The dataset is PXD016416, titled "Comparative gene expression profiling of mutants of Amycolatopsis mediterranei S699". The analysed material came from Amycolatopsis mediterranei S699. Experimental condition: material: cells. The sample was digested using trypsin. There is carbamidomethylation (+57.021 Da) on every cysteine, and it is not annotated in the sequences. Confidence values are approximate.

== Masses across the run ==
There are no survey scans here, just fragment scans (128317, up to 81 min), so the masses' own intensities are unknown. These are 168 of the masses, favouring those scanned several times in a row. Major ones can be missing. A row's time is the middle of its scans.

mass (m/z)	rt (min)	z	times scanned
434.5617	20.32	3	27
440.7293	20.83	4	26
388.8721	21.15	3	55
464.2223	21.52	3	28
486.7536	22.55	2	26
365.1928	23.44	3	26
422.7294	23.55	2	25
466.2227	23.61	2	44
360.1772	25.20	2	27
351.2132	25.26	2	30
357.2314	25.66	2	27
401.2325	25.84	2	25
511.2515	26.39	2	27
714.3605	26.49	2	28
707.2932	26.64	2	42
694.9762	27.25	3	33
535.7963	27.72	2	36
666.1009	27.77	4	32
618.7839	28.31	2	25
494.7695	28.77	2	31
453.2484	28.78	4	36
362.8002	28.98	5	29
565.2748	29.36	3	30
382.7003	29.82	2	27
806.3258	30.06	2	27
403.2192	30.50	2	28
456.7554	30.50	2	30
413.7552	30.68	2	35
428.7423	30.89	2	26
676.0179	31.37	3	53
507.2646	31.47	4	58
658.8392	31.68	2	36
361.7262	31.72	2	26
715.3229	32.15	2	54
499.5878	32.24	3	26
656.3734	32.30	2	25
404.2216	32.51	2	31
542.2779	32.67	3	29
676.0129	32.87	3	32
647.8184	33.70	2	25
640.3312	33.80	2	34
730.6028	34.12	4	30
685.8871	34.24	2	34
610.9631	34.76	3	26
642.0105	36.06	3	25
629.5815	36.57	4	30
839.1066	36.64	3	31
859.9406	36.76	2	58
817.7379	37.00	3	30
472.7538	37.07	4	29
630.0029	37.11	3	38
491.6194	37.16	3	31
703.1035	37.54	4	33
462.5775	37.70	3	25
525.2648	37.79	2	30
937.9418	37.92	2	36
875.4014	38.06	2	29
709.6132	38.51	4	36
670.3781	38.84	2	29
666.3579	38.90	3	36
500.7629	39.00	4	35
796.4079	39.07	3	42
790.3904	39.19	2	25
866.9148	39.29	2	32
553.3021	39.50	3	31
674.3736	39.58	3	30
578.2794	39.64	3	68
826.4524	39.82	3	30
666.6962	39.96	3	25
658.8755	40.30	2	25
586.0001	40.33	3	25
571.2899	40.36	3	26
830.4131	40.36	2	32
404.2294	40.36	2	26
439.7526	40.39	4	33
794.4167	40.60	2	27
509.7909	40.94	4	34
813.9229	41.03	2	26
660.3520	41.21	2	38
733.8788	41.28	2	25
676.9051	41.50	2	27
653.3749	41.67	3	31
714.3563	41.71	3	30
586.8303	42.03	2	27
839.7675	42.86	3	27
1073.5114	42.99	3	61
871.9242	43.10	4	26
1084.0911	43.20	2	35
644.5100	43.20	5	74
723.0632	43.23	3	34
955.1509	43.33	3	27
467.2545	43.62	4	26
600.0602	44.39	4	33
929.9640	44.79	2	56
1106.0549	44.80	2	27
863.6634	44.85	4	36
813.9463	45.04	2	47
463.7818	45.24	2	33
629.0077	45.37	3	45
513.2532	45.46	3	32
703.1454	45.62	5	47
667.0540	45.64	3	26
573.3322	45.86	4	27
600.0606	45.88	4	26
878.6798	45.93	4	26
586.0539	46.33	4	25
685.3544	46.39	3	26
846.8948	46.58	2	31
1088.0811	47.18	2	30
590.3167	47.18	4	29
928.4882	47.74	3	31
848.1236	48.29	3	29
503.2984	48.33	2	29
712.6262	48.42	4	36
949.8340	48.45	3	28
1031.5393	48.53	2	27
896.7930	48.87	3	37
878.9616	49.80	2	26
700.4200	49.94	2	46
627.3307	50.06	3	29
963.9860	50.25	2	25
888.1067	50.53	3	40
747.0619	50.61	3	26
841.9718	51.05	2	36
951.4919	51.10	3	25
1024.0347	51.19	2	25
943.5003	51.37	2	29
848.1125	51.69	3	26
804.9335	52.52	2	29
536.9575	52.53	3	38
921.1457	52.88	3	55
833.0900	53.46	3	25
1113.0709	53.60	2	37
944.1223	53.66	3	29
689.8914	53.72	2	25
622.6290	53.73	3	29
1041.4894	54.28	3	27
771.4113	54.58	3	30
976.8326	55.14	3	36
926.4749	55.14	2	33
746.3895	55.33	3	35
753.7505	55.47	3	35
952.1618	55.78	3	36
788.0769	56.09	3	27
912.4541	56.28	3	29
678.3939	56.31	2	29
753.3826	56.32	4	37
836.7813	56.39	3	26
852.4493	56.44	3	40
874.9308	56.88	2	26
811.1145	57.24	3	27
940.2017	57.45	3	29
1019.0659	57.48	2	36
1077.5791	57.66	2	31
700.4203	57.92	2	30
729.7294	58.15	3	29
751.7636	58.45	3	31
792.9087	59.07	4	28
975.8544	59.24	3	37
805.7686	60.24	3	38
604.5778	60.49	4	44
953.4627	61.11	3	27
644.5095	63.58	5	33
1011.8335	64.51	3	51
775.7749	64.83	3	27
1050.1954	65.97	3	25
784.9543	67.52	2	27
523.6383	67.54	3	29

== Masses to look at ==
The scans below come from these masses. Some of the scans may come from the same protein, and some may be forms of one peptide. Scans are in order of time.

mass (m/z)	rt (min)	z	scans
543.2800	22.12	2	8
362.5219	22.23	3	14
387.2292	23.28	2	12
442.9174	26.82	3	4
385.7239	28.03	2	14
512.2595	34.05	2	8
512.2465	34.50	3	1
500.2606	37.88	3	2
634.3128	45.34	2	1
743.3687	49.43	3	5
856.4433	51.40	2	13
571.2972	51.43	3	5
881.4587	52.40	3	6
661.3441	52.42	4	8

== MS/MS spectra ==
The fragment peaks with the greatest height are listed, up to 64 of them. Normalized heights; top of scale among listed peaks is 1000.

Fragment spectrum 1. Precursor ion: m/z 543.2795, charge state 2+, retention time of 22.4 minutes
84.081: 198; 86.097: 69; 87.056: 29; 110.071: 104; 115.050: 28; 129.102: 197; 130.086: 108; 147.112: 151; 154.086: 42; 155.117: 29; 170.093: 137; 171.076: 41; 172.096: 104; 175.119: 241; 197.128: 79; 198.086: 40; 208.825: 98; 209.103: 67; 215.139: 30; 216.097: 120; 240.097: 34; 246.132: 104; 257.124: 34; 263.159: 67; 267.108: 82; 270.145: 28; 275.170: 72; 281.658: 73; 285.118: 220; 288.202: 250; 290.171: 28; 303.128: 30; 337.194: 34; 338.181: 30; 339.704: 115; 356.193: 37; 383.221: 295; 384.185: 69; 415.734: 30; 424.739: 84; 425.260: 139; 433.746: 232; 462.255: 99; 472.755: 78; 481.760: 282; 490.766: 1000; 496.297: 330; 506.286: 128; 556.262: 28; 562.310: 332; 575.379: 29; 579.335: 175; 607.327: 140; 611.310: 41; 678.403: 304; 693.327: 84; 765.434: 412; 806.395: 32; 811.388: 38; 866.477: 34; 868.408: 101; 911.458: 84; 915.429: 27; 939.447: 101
Peak identities:
  84.081 Imm-K-NH3
  86.097 Imm-L/I
  129.102 y(1)-H2O
  130.086 y(1)-NH3
  147.112 y(1)
  215.139 a(2)
  275.170 y(3)
  611.310 b(5)
  811.388 b(7)
  868.408 b(8)
  911.458 a(9)
  939.447 b(9)
Interpretation: IERPDAEGAK [90%]

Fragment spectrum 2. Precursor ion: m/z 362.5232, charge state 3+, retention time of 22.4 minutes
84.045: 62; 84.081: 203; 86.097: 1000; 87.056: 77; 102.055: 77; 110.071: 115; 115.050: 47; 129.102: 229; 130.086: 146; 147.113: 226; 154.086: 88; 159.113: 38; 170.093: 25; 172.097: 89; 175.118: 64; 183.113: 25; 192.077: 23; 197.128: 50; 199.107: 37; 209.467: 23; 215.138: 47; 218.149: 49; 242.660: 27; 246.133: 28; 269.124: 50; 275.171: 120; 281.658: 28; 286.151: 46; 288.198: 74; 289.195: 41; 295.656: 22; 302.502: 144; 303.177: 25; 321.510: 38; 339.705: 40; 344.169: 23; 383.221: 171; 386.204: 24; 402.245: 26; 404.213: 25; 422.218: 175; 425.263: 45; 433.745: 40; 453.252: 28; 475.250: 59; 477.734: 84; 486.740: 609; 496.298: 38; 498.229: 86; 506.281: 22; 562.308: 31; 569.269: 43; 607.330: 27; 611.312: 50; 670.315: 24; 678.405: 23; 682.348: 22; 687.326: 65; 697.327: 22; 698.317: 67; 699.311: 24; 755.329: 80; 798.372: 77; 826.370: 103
Same neutral mass as scan 1, at another charge and at about the same time. The peaks in common include that scan's b(5), y(1) and y(3).
Peak identities:
  84.045 Imm-E-H2O
  84.081 Imm-K-NH3
  86.097 Imm-L/I
  102.055 Imm-E
  129.102 y(1)-H2O
  130.086 y(1)-NH3
  147.113 y(1)
  215.138 a(2)
  218.149 y(2)
  275.171 y(3)
  286.151 ER internal
  344.169 y(7)++
  386.204 y(4)-H2O
  404.213 y(4)
  422.218 y(8)++
  475.250 y(5)
  477.734 y(9)-H2O++
  486.740 y(9)++
  498.229 ERPD internal
  611.312 b(5)
  682.348 b(6)
  687.326 y(7)
Interpretation: IERPDAEGAK [99%]

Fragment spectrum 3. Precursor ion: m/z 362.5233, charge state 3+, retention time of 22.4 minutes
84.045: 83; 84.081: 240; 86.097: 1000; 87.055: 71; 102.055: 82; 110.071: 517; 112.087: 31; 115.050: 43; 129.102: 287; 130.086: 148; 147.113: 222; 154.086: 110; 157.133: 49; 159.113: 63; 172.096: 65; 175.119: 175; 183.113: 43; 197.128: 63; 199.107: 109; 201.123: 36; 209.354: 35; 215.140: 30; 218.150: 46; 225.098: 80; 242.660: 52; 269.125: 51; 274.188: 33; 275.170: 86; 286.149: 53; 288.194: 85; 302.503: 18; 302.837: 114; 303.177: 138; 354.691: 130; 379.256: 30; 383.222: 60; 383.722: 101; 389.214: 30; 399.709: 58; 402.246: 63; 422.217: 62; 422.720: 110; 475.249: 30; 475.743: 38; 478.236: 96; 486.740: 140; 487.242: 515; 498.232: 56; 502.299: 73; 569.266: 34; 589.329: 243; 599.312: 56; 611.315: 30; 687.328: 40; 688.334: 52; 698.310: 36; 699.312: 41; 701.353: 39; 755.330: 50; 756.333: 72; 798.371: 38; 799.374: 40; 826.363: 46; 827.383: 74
The same precursor as scan 2 and at about the same time. Shared peaks include that scan's b(5), y(1), y(2), y(3), y(5), y(7), y(8)++ and y(9)++.
Peak identities:
  84.045 Imm-E-H2O
  84.081 Imm-K-NH3
  86.097 Imm-L/I
  102.055 Imm-E
  112.087 Imm-R-NH3
  129.102 y(1)-H2O
  130.086 y(1)-NH3
  147.113 y(1)
  201.123 y(2)-NH3
  215.140 a(2)
  218.150 y(2)
  275.170 y(3)
  422.217 y(8)++
  475.249 y(5)
  486.740 y(9)++
  498.232 ERPD internal
  611.315 b(5)
  687.328 y(7)
Interpretation: IERPDAEGAK [99%]

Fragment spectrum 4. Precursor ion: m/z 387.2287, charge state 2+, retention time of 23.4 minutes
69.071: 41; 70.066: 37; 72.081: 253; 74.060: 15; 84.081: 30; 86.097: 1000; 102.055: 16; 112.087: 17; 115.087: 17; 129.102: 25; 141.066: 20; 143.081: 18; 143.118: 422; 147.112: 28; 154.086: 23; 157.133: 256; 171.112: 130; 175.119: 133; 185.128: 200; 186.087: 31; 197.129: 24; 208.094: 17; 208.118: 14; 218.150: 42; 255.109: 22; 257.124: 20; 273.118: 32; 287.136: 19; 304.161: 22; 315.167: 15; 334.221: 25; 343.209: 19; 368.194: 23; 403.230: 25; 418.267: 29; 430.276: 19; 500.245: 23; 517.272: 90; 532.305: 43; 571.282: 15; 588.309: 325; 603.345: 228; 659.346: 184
Peak identities:
  72.081 Imm-V
  84.081 Imm-K-NH3
  86.097 Imm-L/I
  129.102 y(1)-H2O
  143.118 a(2)
  147.112 y(1)
  157.133 LA-CO internal
  171.112 b(2)
  185.128 LA internal
  186.087 AN internal
  218.150 y(2)
  255.109 ANS-H2O internal
  273.118 ANS internal
  315.167 NSL internal
  418.267 y(4)
  532.305 y(5)
  603.345 y(6)
Interpretation: AVANSLAK [99%]

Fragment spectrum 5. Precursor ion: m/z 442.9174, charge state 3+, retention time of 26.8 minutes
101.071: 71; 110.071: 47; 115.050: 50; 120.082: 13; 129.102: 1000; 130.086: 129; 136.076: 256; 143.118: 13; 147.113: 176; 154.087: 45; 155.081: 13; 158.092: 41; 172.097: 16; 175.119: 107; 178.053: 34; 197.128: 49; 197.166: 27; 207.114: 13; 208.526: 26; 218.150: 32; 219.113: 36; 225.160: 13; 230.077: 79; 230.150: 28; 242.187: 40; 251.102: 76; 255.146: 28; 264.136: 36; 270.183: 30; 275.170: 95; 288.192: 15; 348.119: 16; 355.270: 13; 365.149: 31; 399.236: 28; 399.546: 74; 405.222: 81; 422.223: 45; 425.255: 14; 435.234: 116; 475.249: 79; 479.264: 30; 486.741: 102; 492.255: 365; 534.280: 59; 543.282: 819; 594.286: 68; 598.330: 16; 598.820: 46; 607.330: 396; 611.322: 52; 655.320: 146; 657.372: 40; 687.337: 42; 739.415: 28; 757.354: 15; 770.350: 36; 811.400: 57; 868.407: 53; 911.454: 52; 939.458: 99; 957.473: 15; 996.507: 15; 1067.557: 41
Against scan 3, this peptide measures about 241.18 Da heavier. The peaks in common include scan 3's y(1), y(2), y(3), y(5), y(7), y(8)++ and y(9)++.
Peak identities:
  129.102 y(1)-H2O
  130.086 y(1)-NH3
  147.113 y(1)
  218.150 y(2)
  225.160 b(2)-NH3
  242.187 b(2)
  275.170 y(3)
  355.270 b(3)
  399.236 IER internal
  405.222 y(11)+++
  422.223 y(8)++
  475.249 y(5)
  486.741 y(9)++
  534.280 y(10)-H2O++
  543.282 y(10)++
  598.330 y(11)-H2O++
  598.820 y(11)-NH3++
  607.330 y(11)++
  687.337 y(7)
  1067.557 y(10)-H2O
Interpretation: IKIERPDAEGAK [99%]

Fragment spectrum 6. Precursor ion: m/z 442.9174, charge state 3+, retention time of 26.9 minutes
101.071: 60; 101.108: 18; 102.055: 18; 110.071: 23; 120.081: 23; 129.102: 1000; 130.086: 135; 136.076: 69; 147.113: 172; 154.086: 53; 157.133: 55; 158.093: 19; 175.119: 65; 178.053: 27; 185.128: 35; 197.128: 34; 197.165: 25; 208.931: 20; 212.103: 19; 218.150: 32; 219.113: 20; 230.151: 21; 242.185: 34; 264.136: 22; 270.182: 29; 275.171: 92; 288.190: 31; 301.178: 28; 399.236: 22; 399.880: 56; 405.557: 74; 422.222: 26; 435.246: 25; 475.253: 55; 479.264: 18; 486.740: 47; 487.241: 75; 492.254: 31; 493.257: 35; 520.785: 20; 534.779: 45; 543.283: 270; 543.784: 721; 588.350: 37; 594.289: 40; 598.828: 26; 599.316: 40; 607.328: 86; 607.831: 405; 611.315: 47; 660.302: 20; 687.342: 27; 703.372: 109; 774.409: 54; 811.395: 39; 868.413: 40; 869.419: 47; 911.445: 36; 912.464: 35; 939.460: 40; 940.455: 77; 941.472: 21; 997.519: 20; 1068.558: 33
The same precursor as scan 5 and at about the same time. Shared peaks include scan 5's y(1), y(2), y(3), y(5), y(8)++, y(9)++, y(10)++ and y(11)++.
Peak identities:
  101.108 Imm-K
  102.055 Imm-E
  129.102 y(1)-H2O
  130.086 y(1)-NH3
  147.113 y(1)
  218.150 y(2)
  242.185 b(2)
  275.171 y(3)
  399.236 IER internal
  422.222 y(8)++
  475.253 y(5)
  486.740 y(9)++
  543.283 y(10)++
  607.328 y(11)++
Interpretation: IKIERPDAEGAK [99%]

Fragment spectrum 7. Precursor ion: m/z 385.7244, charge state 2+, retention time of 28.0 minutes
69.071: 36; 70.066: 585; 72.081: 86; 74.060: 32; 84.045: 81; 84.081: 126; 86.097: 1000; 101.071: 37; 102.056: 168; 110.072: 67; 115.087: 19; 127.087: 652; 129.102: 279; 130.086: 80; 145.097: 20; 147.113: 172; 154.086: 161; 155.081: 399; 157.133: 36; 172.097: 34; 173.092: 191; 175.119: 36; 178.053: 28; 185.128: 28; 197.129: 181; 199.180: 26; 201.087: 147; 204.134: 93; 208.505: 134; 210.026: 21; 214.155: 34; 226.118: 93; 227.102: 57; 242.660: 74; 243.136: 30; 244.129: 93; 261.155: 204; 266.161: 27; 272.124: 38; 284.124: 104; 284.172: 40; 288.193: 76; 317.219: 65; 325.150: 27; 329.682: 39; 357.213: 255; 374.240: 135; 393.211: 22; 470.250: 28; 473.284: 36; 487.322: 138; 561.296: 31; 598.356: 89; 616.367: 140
Peak identities:
  70.066 Imm-P
  84.045 Imm-E-H2O
  84.081 Imm-K-NH3
  86.097 Imm-L/I
  102.056 Imm-E
  127.087 a(2)
  129.102 y(1)-H2O
  130.086 y(1)-NH3
  147.113 y(1)
  155.081 b(2)
  227.102 PE internal
  243.136 EL internal
  244.129 y(2)-NH3
  261.155 y(2)
  284.124 b(3)
  357.213 y(6)++
  374.240 y(3)
  487.322 y(4)
  598.356 y(5)-H2O
  616.367 y(5)
Interpretation: GPELLNK [99%]

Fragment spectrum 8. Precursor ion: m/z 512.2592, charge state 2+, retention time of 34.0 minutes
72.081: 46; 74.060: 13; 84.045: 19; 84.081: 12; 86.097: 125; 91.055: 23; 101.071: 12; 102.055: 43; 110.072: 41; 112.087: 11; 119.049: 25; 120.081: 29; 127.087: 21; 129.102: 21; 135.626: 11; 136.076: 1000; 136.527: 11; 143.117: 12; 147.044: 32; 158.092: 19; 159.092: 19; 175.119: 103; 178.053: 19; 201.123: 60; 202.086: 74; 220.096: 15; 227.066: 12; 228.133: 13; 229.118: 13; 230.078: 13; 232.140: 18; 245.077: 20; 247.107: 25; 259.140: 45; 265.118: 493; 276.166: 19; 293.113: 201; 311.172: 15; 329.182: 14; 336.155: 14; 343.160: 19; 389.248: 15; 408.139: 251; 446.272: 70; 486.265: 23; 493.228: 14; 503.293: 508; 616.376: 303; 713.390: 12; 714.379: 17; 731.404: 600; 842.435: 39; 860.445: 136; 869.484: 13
Peak identities:
  74.060 Imm-T
  84.045 Imm-E-H2O
  86.097 Imm-L/I
  102.055 Imm-E
  112.087 Imm-R-NH3
  136.076 Imm-Y
  158.092 y(1)-NH3
  175.119 y(1)
  201.123 DI-CO internal
  227.066 ED-H2O internal
  228.133 IGG internal
  229.118 DI internal
  245.077 ED internal
  259.140 y(2)-NH3
  265.118 a(2)
  276.166 y(2)
  293.113 b(2)
  329.182 GGLT internal
  343.160 DIGG internal
  389.248 y(3)
  408.139 b(3)
  446.272 y(4)
  486.265 y(5)-NH3
  503.293 y(5)
  616.376 y(6)
  713.390 y(7)-H2O
  714.379 y(7)-NH3
  731.404 y(7)
  842.435 y(8)-H2O
  860.445 y(8)
Interpretation: YEDIGGLTR [99%]

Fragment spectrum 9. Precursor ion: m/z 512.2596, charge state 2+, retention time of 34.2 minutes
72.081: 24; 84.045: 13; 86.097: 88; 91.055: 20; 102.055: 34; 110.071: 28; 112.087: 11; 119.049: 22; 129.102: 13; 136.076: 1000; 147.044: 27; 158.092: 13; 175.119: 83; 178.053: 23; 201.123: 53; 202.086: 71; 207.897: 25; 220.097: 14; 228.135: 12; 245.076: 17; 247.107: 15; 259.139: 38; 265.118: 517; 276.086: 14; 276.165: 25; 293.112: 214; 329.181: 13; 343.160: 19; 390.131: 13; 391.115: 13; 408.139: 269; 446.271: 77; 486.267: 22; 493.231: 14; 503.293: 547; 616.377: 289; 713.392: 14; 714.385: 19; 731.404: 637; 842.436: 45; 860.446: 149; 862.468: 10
Same precursor as scan 8 and at about the same time. Recurring here: that scan's b(3), y(1), y(2), y(4), y(5), y(6), y(7) and y(8).
Peak identities:
  84.045 Imm-E-H2O
  86.097 Imm-L/I
  102.055 Imm-E
  112.087 Imm-R-NH3
  136.076 Imm-Y
  158.092 y(1)-NH3
  175.119 y(1)
  228.135 IGG internal
  245.076 ED internal
  259.139 y(2)-NH3
  265.118 a(2)
  276.165 y(2)
  293.112 b(2)
  329.181 GGLT internal
  343.160 DIGG internal
  390.131 b(3)-H2O
  408.139 b(3)
  446.271 y(4)
  486.267 y(5)-NH3
  503.293 y(5)
  616.377 y(6)
  713.392 y(7)-H2O
  731.404 y(7)
  842.436 y(8)-H2O
  860.446 y(8)
Interpretation: YEDIGGLTR [99%]

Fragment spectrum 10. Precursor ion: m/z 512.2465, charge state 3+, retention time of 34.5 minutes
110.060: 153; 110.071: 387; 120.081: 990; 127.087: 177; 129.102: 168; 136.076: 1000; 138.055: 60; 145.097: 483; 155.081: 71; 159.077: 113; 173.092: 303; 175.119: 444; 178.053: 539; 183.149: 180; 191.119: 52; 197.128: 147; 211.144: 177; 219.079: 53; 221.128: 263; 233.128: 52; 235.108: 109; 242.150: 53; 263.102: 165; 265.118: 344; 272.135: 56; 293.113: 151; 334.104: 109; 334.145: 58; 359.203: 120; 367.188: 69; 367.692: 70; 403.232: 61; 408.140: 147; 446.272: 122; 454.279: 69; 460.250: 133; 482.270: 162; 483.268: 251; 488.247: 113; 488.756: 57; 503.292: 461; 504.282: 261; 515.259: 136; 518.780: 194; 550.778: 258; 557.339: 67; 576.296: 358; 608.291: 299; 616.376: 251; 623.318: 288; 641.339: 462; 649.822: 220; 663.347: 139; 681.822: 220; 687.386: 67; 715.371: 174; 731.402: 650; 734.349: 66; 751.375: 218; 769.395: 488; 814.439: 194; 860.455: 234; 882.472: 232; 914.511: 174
Peak identities:
  110.071 Imm-H
  120.081 Imm-F
  145.097 a(2)
  155.081 b(2)-H2O
  173.092 b(2)
  175.119 y(1)
  334.104 DAM(+15.99) internal
  403.232 y(3)
  504.282 y(4)
  515.259 y(8)++
  518.780 y(9)-CH4SO++
  550.778 y(9)++
  576.296 y(10)-CH4SO++
  608.291 y(10)++
  623.318 y(5)-H2O
  641.339 y(5)
  681.822 y(11)++
  751.375 y(6)-H2O
  769.395 y(6)
  882.472 y(7)
Interpretation: ATFDAM(+15.99)IQHTVER [90%]
Likely co-fragmented peptide: YEDIGGLTR, 2+, precursor 512.26. Ions: b(2) 293.113, b(3) 408.140, y(4) 446.272, y(5) 503.292, y(6) 616.376, y(7) 731.402

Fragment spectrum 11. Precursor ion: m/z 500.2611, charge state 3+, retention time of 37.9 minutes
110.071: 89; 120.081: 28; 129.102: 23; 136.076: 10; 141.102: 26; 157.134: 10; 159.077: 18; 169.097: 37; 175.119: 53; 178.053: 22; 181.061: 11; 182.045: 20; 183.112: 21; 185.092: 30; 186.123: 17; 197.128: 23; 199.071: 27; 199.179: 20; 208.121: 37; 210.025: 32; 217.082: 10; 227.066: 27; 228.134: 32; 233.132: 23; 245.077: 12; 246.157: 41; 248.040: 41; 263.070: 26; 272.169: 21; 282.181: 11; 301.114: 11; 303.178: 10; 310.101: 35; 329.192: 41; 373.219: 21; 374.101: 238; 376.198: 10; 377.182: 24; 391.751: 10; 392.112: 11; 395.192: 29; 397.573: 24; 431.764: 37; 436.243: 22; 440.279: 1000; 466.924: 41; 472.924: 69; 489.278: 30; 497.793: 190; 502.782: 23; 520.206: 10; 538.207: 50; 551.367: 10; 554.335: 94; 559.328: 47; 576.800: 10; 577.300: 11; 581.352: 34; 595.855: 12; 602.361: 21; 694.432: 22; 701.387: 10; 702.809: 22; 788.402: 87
Peak identities:
  141.102 PA-CO internal
  169.097 PA internal
  175.119 y(1)
  217.082 a(2)
  227.066 b(2)-H2O
  245.077 b(2)
  263.070 DM(+15.99) internal
  282.181 PAI internal
  329.192 y(3)
  374.101 b(3)-H2O
  391.751 y(7)++
  392.112 b(3)
  431.764 y(8)-NH3++
  440.279 y(8)++
  489.278 y(9)-NH3++
  497.793 y(9)++
  551.367 PAILR internal
  554.335 y(10)++
  581.352 y(5)-NH3
  694.432 y(6)-NH3
Interpretation: EDM(+15.99)IDPAILRPGR [99%]

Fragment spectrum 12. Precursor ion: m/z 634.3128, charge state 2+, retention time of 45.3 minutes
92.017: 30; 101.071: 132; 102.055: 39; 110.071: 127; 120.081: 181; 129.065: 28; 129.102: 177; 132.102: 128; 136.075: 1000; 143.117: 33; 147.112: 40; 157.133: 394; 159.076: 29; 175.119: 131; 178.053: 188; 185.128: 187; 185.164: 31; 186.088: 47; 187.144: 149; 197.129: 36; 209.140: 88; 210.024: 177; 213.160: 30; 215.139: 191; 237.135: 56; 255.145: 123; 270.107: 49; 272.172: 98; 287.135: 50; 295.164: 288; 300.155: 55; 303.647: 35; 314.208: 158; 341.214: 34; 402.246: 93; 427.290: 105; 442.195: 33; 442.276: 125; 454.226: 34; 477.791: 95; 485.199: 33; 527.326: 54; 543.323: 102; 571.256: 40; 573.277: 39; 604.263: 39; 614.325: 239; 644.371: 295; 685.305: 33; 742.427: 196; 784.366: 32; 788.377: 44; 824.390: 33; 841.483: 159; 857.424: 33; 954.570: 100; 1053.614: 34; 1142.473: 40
Peak identities:
  101.071 Imm-Q
  132.102 y(1)
  136.075 Imm-Y
  157.133 a(2)
  185.128 b(2)
  287.135 ATN internal
  295.164 y(2)
  300.155 b(3)
  454.226 b(5)-H2O
  788.377 b(8)
Interpretation: AIDTATNTGQYL [90%]
Likely co-fragmented peptide: TLVLVKPDGVAR, 2+, precursor 634.39. Ions: y(1) 175.119, b(2) 215.139, b(3) 314.208, y(4) 402.246, b(4) 427.290, y(6) 614.325, y(8) 841.483, y(9) 954.570

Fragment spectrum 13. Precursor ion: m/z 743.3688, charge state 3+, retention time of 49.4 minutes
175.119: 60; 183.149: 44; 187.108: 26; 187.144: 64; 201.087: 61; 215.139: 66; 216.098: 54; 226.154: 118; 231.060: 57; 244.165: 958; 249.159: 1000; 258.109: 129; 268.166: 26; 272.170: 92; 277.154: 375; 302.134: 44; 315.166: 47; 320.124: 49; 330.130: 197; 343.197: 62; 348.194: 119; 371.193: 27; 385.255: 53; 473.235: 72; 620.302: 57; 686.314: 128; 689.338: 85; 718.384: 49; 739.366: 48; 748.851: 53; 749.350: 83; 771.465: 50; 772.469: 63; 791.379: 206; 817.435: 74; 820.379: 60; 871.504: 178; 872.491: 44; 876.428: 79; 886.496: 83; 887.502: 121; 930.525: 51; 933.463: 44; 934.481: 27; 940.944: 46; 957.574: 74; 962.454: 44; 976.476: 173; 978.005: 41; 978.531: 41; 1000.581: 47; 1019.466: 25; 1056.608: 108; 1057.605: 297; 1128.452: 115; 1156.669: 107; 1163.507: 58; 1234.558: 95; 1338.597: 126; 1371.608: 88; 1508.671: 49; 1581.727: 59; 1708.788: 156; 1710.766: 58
Peak identities:
  201.087 AE internal
  226.154 y(2)-H2O
  231.060 DD internal
  244.165 y(2)
  249.159 a(2)
  258.109 AEG internal
  268.166 GLP internal
  277.154 b(2)
  348.194 b(3)
  371.193 LAEG internal
  473.235 y(5)
  620.302 y(6)
  686.314 y(13)++
  749.350 y(7)
  791.379 y(15)++
  820.379 y(8)
  876.428 y(17)++
  933.463 y(9)
  940.944 y(18)++
  976.476 y(19)++
  1163.507 y(11)
  1234.558 y(12)
  1371.608 y(13)
  1581.727 y(15)
Interpretation: YLAEGLPIHADDLAEFGGDPK [99%]

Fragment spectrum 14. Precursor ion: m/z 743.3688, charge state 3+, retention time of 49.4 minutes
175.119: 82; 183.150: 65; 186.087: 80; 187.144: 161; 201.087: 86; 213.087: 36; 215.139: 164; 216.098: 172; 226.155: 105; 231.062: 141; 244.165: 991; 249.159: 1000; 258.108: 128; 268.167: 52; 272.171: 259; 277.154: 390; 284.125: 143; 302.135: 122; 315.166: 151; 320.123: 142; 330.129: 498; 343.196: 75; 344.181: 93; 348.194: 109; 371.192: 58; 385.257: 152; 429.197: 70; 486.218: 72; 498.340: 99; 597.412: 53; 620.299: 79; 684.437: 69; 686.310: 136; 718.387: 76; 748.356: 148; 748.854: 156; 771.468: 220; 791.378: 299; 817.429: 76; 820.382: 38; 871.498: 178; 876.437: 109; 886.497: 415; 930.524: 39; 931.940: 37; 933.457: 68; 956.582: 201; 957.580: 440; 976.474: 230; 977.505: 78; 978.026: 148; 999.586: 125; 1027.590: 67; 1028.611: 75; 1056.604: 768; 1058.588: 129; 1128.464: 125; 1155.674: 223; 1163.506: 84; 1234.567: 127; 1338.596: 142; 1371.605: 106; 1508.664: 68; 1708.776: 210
The same precursor as scan 13 and at about the same time. Recurring here: scan 13's y(9), y(11), y(12), y(13), y(13)++, y(15)++, y(17)++ and y(19)++.
Peak identities:
  226.155 y(2)-H2O
  244.165 y(2)
  249.159 a(2)
  258.108 AEG internal
  268.167 GLP internal
  277.154 b(2)
  348.194 b(3)
  371.192 LAEG internal
  429.197 DLAE internal
  620.299 y(6)
  686.310 y(13)++
  791.378 y(15)++
  820.382 y(8)
  876.437 y(17)++
  931.940 y(18)-H2O++
  933.457 y(9)
  976.474 y(19)++
  1163.506 y(11)
  1234.567 y(12)
  1371.605 y(13)
Interpretation: YLAEGLPIHADDLAEFGGDPK [99%]

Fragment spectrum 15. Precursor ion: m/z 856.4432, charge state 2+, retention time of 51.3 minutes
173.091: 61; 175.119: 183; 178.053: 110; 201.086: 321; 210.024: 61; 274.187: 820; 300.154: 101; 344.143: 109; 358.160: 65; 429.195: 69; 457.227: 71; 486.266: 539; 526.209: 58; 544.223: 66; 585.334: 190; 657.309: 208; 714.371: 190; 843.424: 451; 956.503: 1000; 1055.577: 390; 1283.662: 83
Peak identities:
  173.091 a(2)
  175.119 y(1)
  201.086 b(2)
  274.187 y(2)
  300.154 b(3)
  344.143 VED internal
  358.160 EVE internal
  429.195 b(4)
  457.227 VEDL internal
  486.266 y(4)
  526.209 b(5)-H2O
  544.223 b(5)
  585.334 y(5)
  657.309 b(6)
  714.371 y(6)
  843.424 y(7)
  956.503 y(8)
  1055.577 y(9)
Interpretation: AEVEDLVLEEVPDVR [99%]

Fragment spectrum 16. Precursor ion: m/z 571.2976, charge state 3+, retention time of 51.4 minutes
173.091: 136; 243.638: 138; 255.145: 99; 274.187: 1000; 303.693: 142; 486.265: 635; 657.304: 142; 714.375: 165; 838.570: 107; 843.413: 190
Same neutral mass as scan 15, at another charge and at about the same time. Recurring here: scan 15's b(6), y(2), y(4), y(6) and y(7).
Peak identities:
  173.091 a(2)
  243.638 y(4)++
  274.187 y(2)
  486.265 y(4)
  657.304 b(6)
  714.375 y(6)
  843.413 y(7)
Interpretation: AEVEDLVLEEVPDVR [90%]

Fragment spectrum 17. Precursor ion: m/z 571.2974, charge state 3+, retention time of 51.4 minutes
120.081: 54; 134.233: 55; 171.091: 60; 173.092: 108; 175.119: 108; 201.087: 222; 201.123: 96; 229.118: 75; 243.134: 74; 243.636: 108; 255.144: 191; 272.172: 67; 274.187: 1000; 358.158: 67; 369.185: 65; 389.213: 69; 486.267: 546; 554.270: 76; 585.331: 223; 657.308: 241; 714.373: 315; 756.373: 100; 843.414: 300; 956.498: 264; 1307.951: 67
The same precursor as scan 16 and at about the same time. The peaks in common include scan 16's b(6), y(2), y(4), y(4)++, y(6) and y(7).
Peak identities:
  173.092 a(2)
  175.119 y(1)
  201.087 b(2)
  201.123 EV-CO internal
  229.118 EV internal
  243.134 LE internal
  243.636 y(4)++
  274.187 y(2)
  358.158 EVE internal
  389.213 y(3)
  486.267 y(4)
  585.331 y(5)
  657.308 b(6)
  714.373 y(6)
  756.373 b(7)
  843.414 y(7)
  956.498 y(8)
Interpretation: AEVEDLVLEEVPDVR [99%]

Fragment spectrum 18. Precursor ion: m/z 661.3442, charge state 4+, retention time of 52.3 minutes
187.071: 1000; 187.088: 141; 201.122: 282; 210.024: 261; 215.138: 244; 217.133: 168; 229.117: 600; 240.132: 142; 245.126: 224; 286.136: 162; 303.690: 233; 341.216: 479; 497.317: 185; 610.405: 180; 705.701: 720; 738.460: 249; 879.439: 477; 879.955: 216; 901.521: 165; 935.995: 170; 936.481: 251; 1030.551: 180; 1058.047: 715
Peak identities:
  187.071 b(2)
  201.122 VE-CO internal
  217.133 PF-CO internal
  229.117 VE internal
  245.126 PF internal
  286.136 b(3)
  341.216 y(3)
  497.317 y(4)
  610.405 y(5)
  705.701 y(17)+++
  738.460 y(6)
  879.439 y(14)++
  901.521 y(7)
  935.995 y(15)++
  1030.551 y(8)
  1058.047 y(17)++
Interpretation: DAVELPFLHADLYQEYQLRPPK [99%]

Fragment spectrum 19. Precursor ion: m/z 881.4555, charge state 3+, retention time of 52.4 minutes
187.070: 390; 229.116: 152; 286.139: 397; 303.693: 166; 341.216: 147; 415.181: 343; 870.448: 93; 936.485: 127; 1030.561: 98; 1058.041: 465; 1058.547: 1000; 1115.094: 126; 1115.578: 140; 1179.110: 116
The same neutral mass as scan 18, at another charge and at about the same time. Shared peaks include scan 18's b(2), b(3), y(3), y(8) and y(17)++.
Peak identities:
  187.070 b(2)
  229.116 VE internal
  286.139 b(3)
  341.216 y(3)
  415.181 b(4)
  870.448 y(14)-H2O++
  1030.561 y(8)
  1058.041 y(17)++
  1058.547 y(17)++ 13C
  1179.110 y(19)++
Interpretation: DAVELPFLHADLYQEYQLRPPK [90%]

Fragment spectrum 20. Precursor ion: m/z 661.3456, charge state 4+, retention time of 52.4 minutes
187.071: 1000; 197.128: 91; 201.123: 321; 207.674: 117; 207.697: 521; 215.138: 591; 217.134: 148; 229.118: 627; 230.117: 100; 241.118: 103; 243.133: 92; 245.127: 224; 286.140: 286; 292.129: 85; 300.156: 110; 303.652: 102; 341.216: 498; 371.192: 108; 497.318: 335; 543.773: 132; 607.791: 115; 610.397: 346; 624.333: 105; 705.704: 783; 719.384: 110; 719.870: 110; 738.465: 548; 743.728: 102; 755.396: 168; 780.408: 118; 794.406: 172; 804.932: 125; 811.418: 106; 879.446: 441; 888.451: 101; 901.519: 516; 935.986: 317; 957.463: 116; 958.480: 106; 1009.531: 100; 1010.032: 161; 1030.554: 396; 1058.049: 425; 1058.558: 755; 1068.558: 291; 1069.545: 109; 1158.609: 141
The same precursor as scan 18 and at about the same time. The peaks in common include scan 18's y(5), y(6), y(7), y(8), y(14)++, y(15)++, y(17)++ and y(17)+++.
Peak identities:
  187.071 b(2)
  201.123 VE-CO internal
  215.138 EL-CO internal
  217.134 PF-CO internal
  229.118 VE internal
  243.133 EL internal
  245.127 PF internal
  286.140 b(3)
  292.129 YQ internal
  300.156 AVE internal
  341.216 y(3)
  497.318 y(4)
  610.397 y(5)
  624.333 y(15)+++
  705.704 y(17)+++
  738.465 y(6)
  879.446 y(14)++
  901.519 y(7)
  935.986 y(15)++
  1009.531 y(16)++
  1010.032 y(16)++ 13C
  1030.554 y(8)
  1058.049 y(17)++
  1058.558 y(17)++ 13C
  1158.609 y(9)
Interpretation: DAVELPFLHADLYQEYQLRPPK [99%]

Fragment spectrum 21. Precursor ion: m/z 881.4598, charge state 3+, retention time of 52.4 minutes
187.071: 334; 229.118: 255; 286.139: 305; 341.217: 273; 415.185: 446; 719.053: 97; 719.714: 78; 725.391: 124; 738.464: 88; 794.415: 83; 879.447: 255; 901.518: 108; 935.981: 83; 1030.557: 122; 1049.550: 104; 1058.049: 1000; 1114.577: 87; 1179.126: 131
The same neutral mass as scan 20, at another charge and at about the same time. The peaks in common include scan 20's b(3), y(3), y(6), y(7), y(8), y(14)++, y(15)++ and y(17)++.
Peak identities:
  187.071 b(2)
  229.118 VE internal
  286.139 b(3)
  341.217 y(3)
  415.185 b(4)
  738.464 y(6)
  879.447 y(14)++
  901.518 y(7)
  935.981 y(15)++
  1030.557 y(8)
  1049.550 y(17)-NH3++
  1058.049 y(17)++
  1114.577 y(18)++
  1179.126 y(19)++
Interpretation: DAVELPFLHADLYQEYQLRPPK [90%]

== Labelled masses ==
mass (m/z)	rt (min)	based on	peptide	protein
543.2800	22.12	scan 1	IERPDAEGAK	arc
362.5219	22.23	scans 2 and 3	IERPDAEGAK	arc
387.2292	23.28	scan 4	AVANSLAK	arc
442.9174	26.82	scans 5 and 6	IKIERPDAEGAK	arc
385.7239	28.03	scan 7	GPELLNK	arc
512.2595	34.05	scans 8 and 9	YEDIGGLTR	arc
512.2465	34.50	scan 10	ATFDAM(+15.99)IQHTVER	arc
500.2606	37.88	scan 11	EDM(+15.99)IDPAILRPGR	arc
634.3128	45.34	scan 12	AIDTATNTGQYL	arc
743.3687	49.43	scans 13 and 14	YLAEGLPIHADDLAEFGGDPK	arc
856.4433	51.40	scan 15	AEVEDLVLEEVPDVR	arc
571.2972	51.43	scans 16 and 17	AEVEDLVLEEVPDVR	arc
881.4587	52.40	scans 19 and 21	DAVELPFLHADLYQEYQLRPPK	arc
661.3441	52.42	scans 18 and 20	DAVELPFLHADLYQEYQLRPPK	arc

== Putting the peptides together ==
- Scans 1, 2, 3, 4, 5, 6, 7, 8, 9, 10, 11, 12, 13, 14, 15, 16, 17, 18, 19, 20 and 21: 11 peptides of AAA ATPase forming ring-shaped complexes (arc, A0A9R0NZF4). These scans cover residues 190-213, 220-241, 259-266, 287-293, 371-383, 388-399, 405-438 and 551-562 of its 562 residues.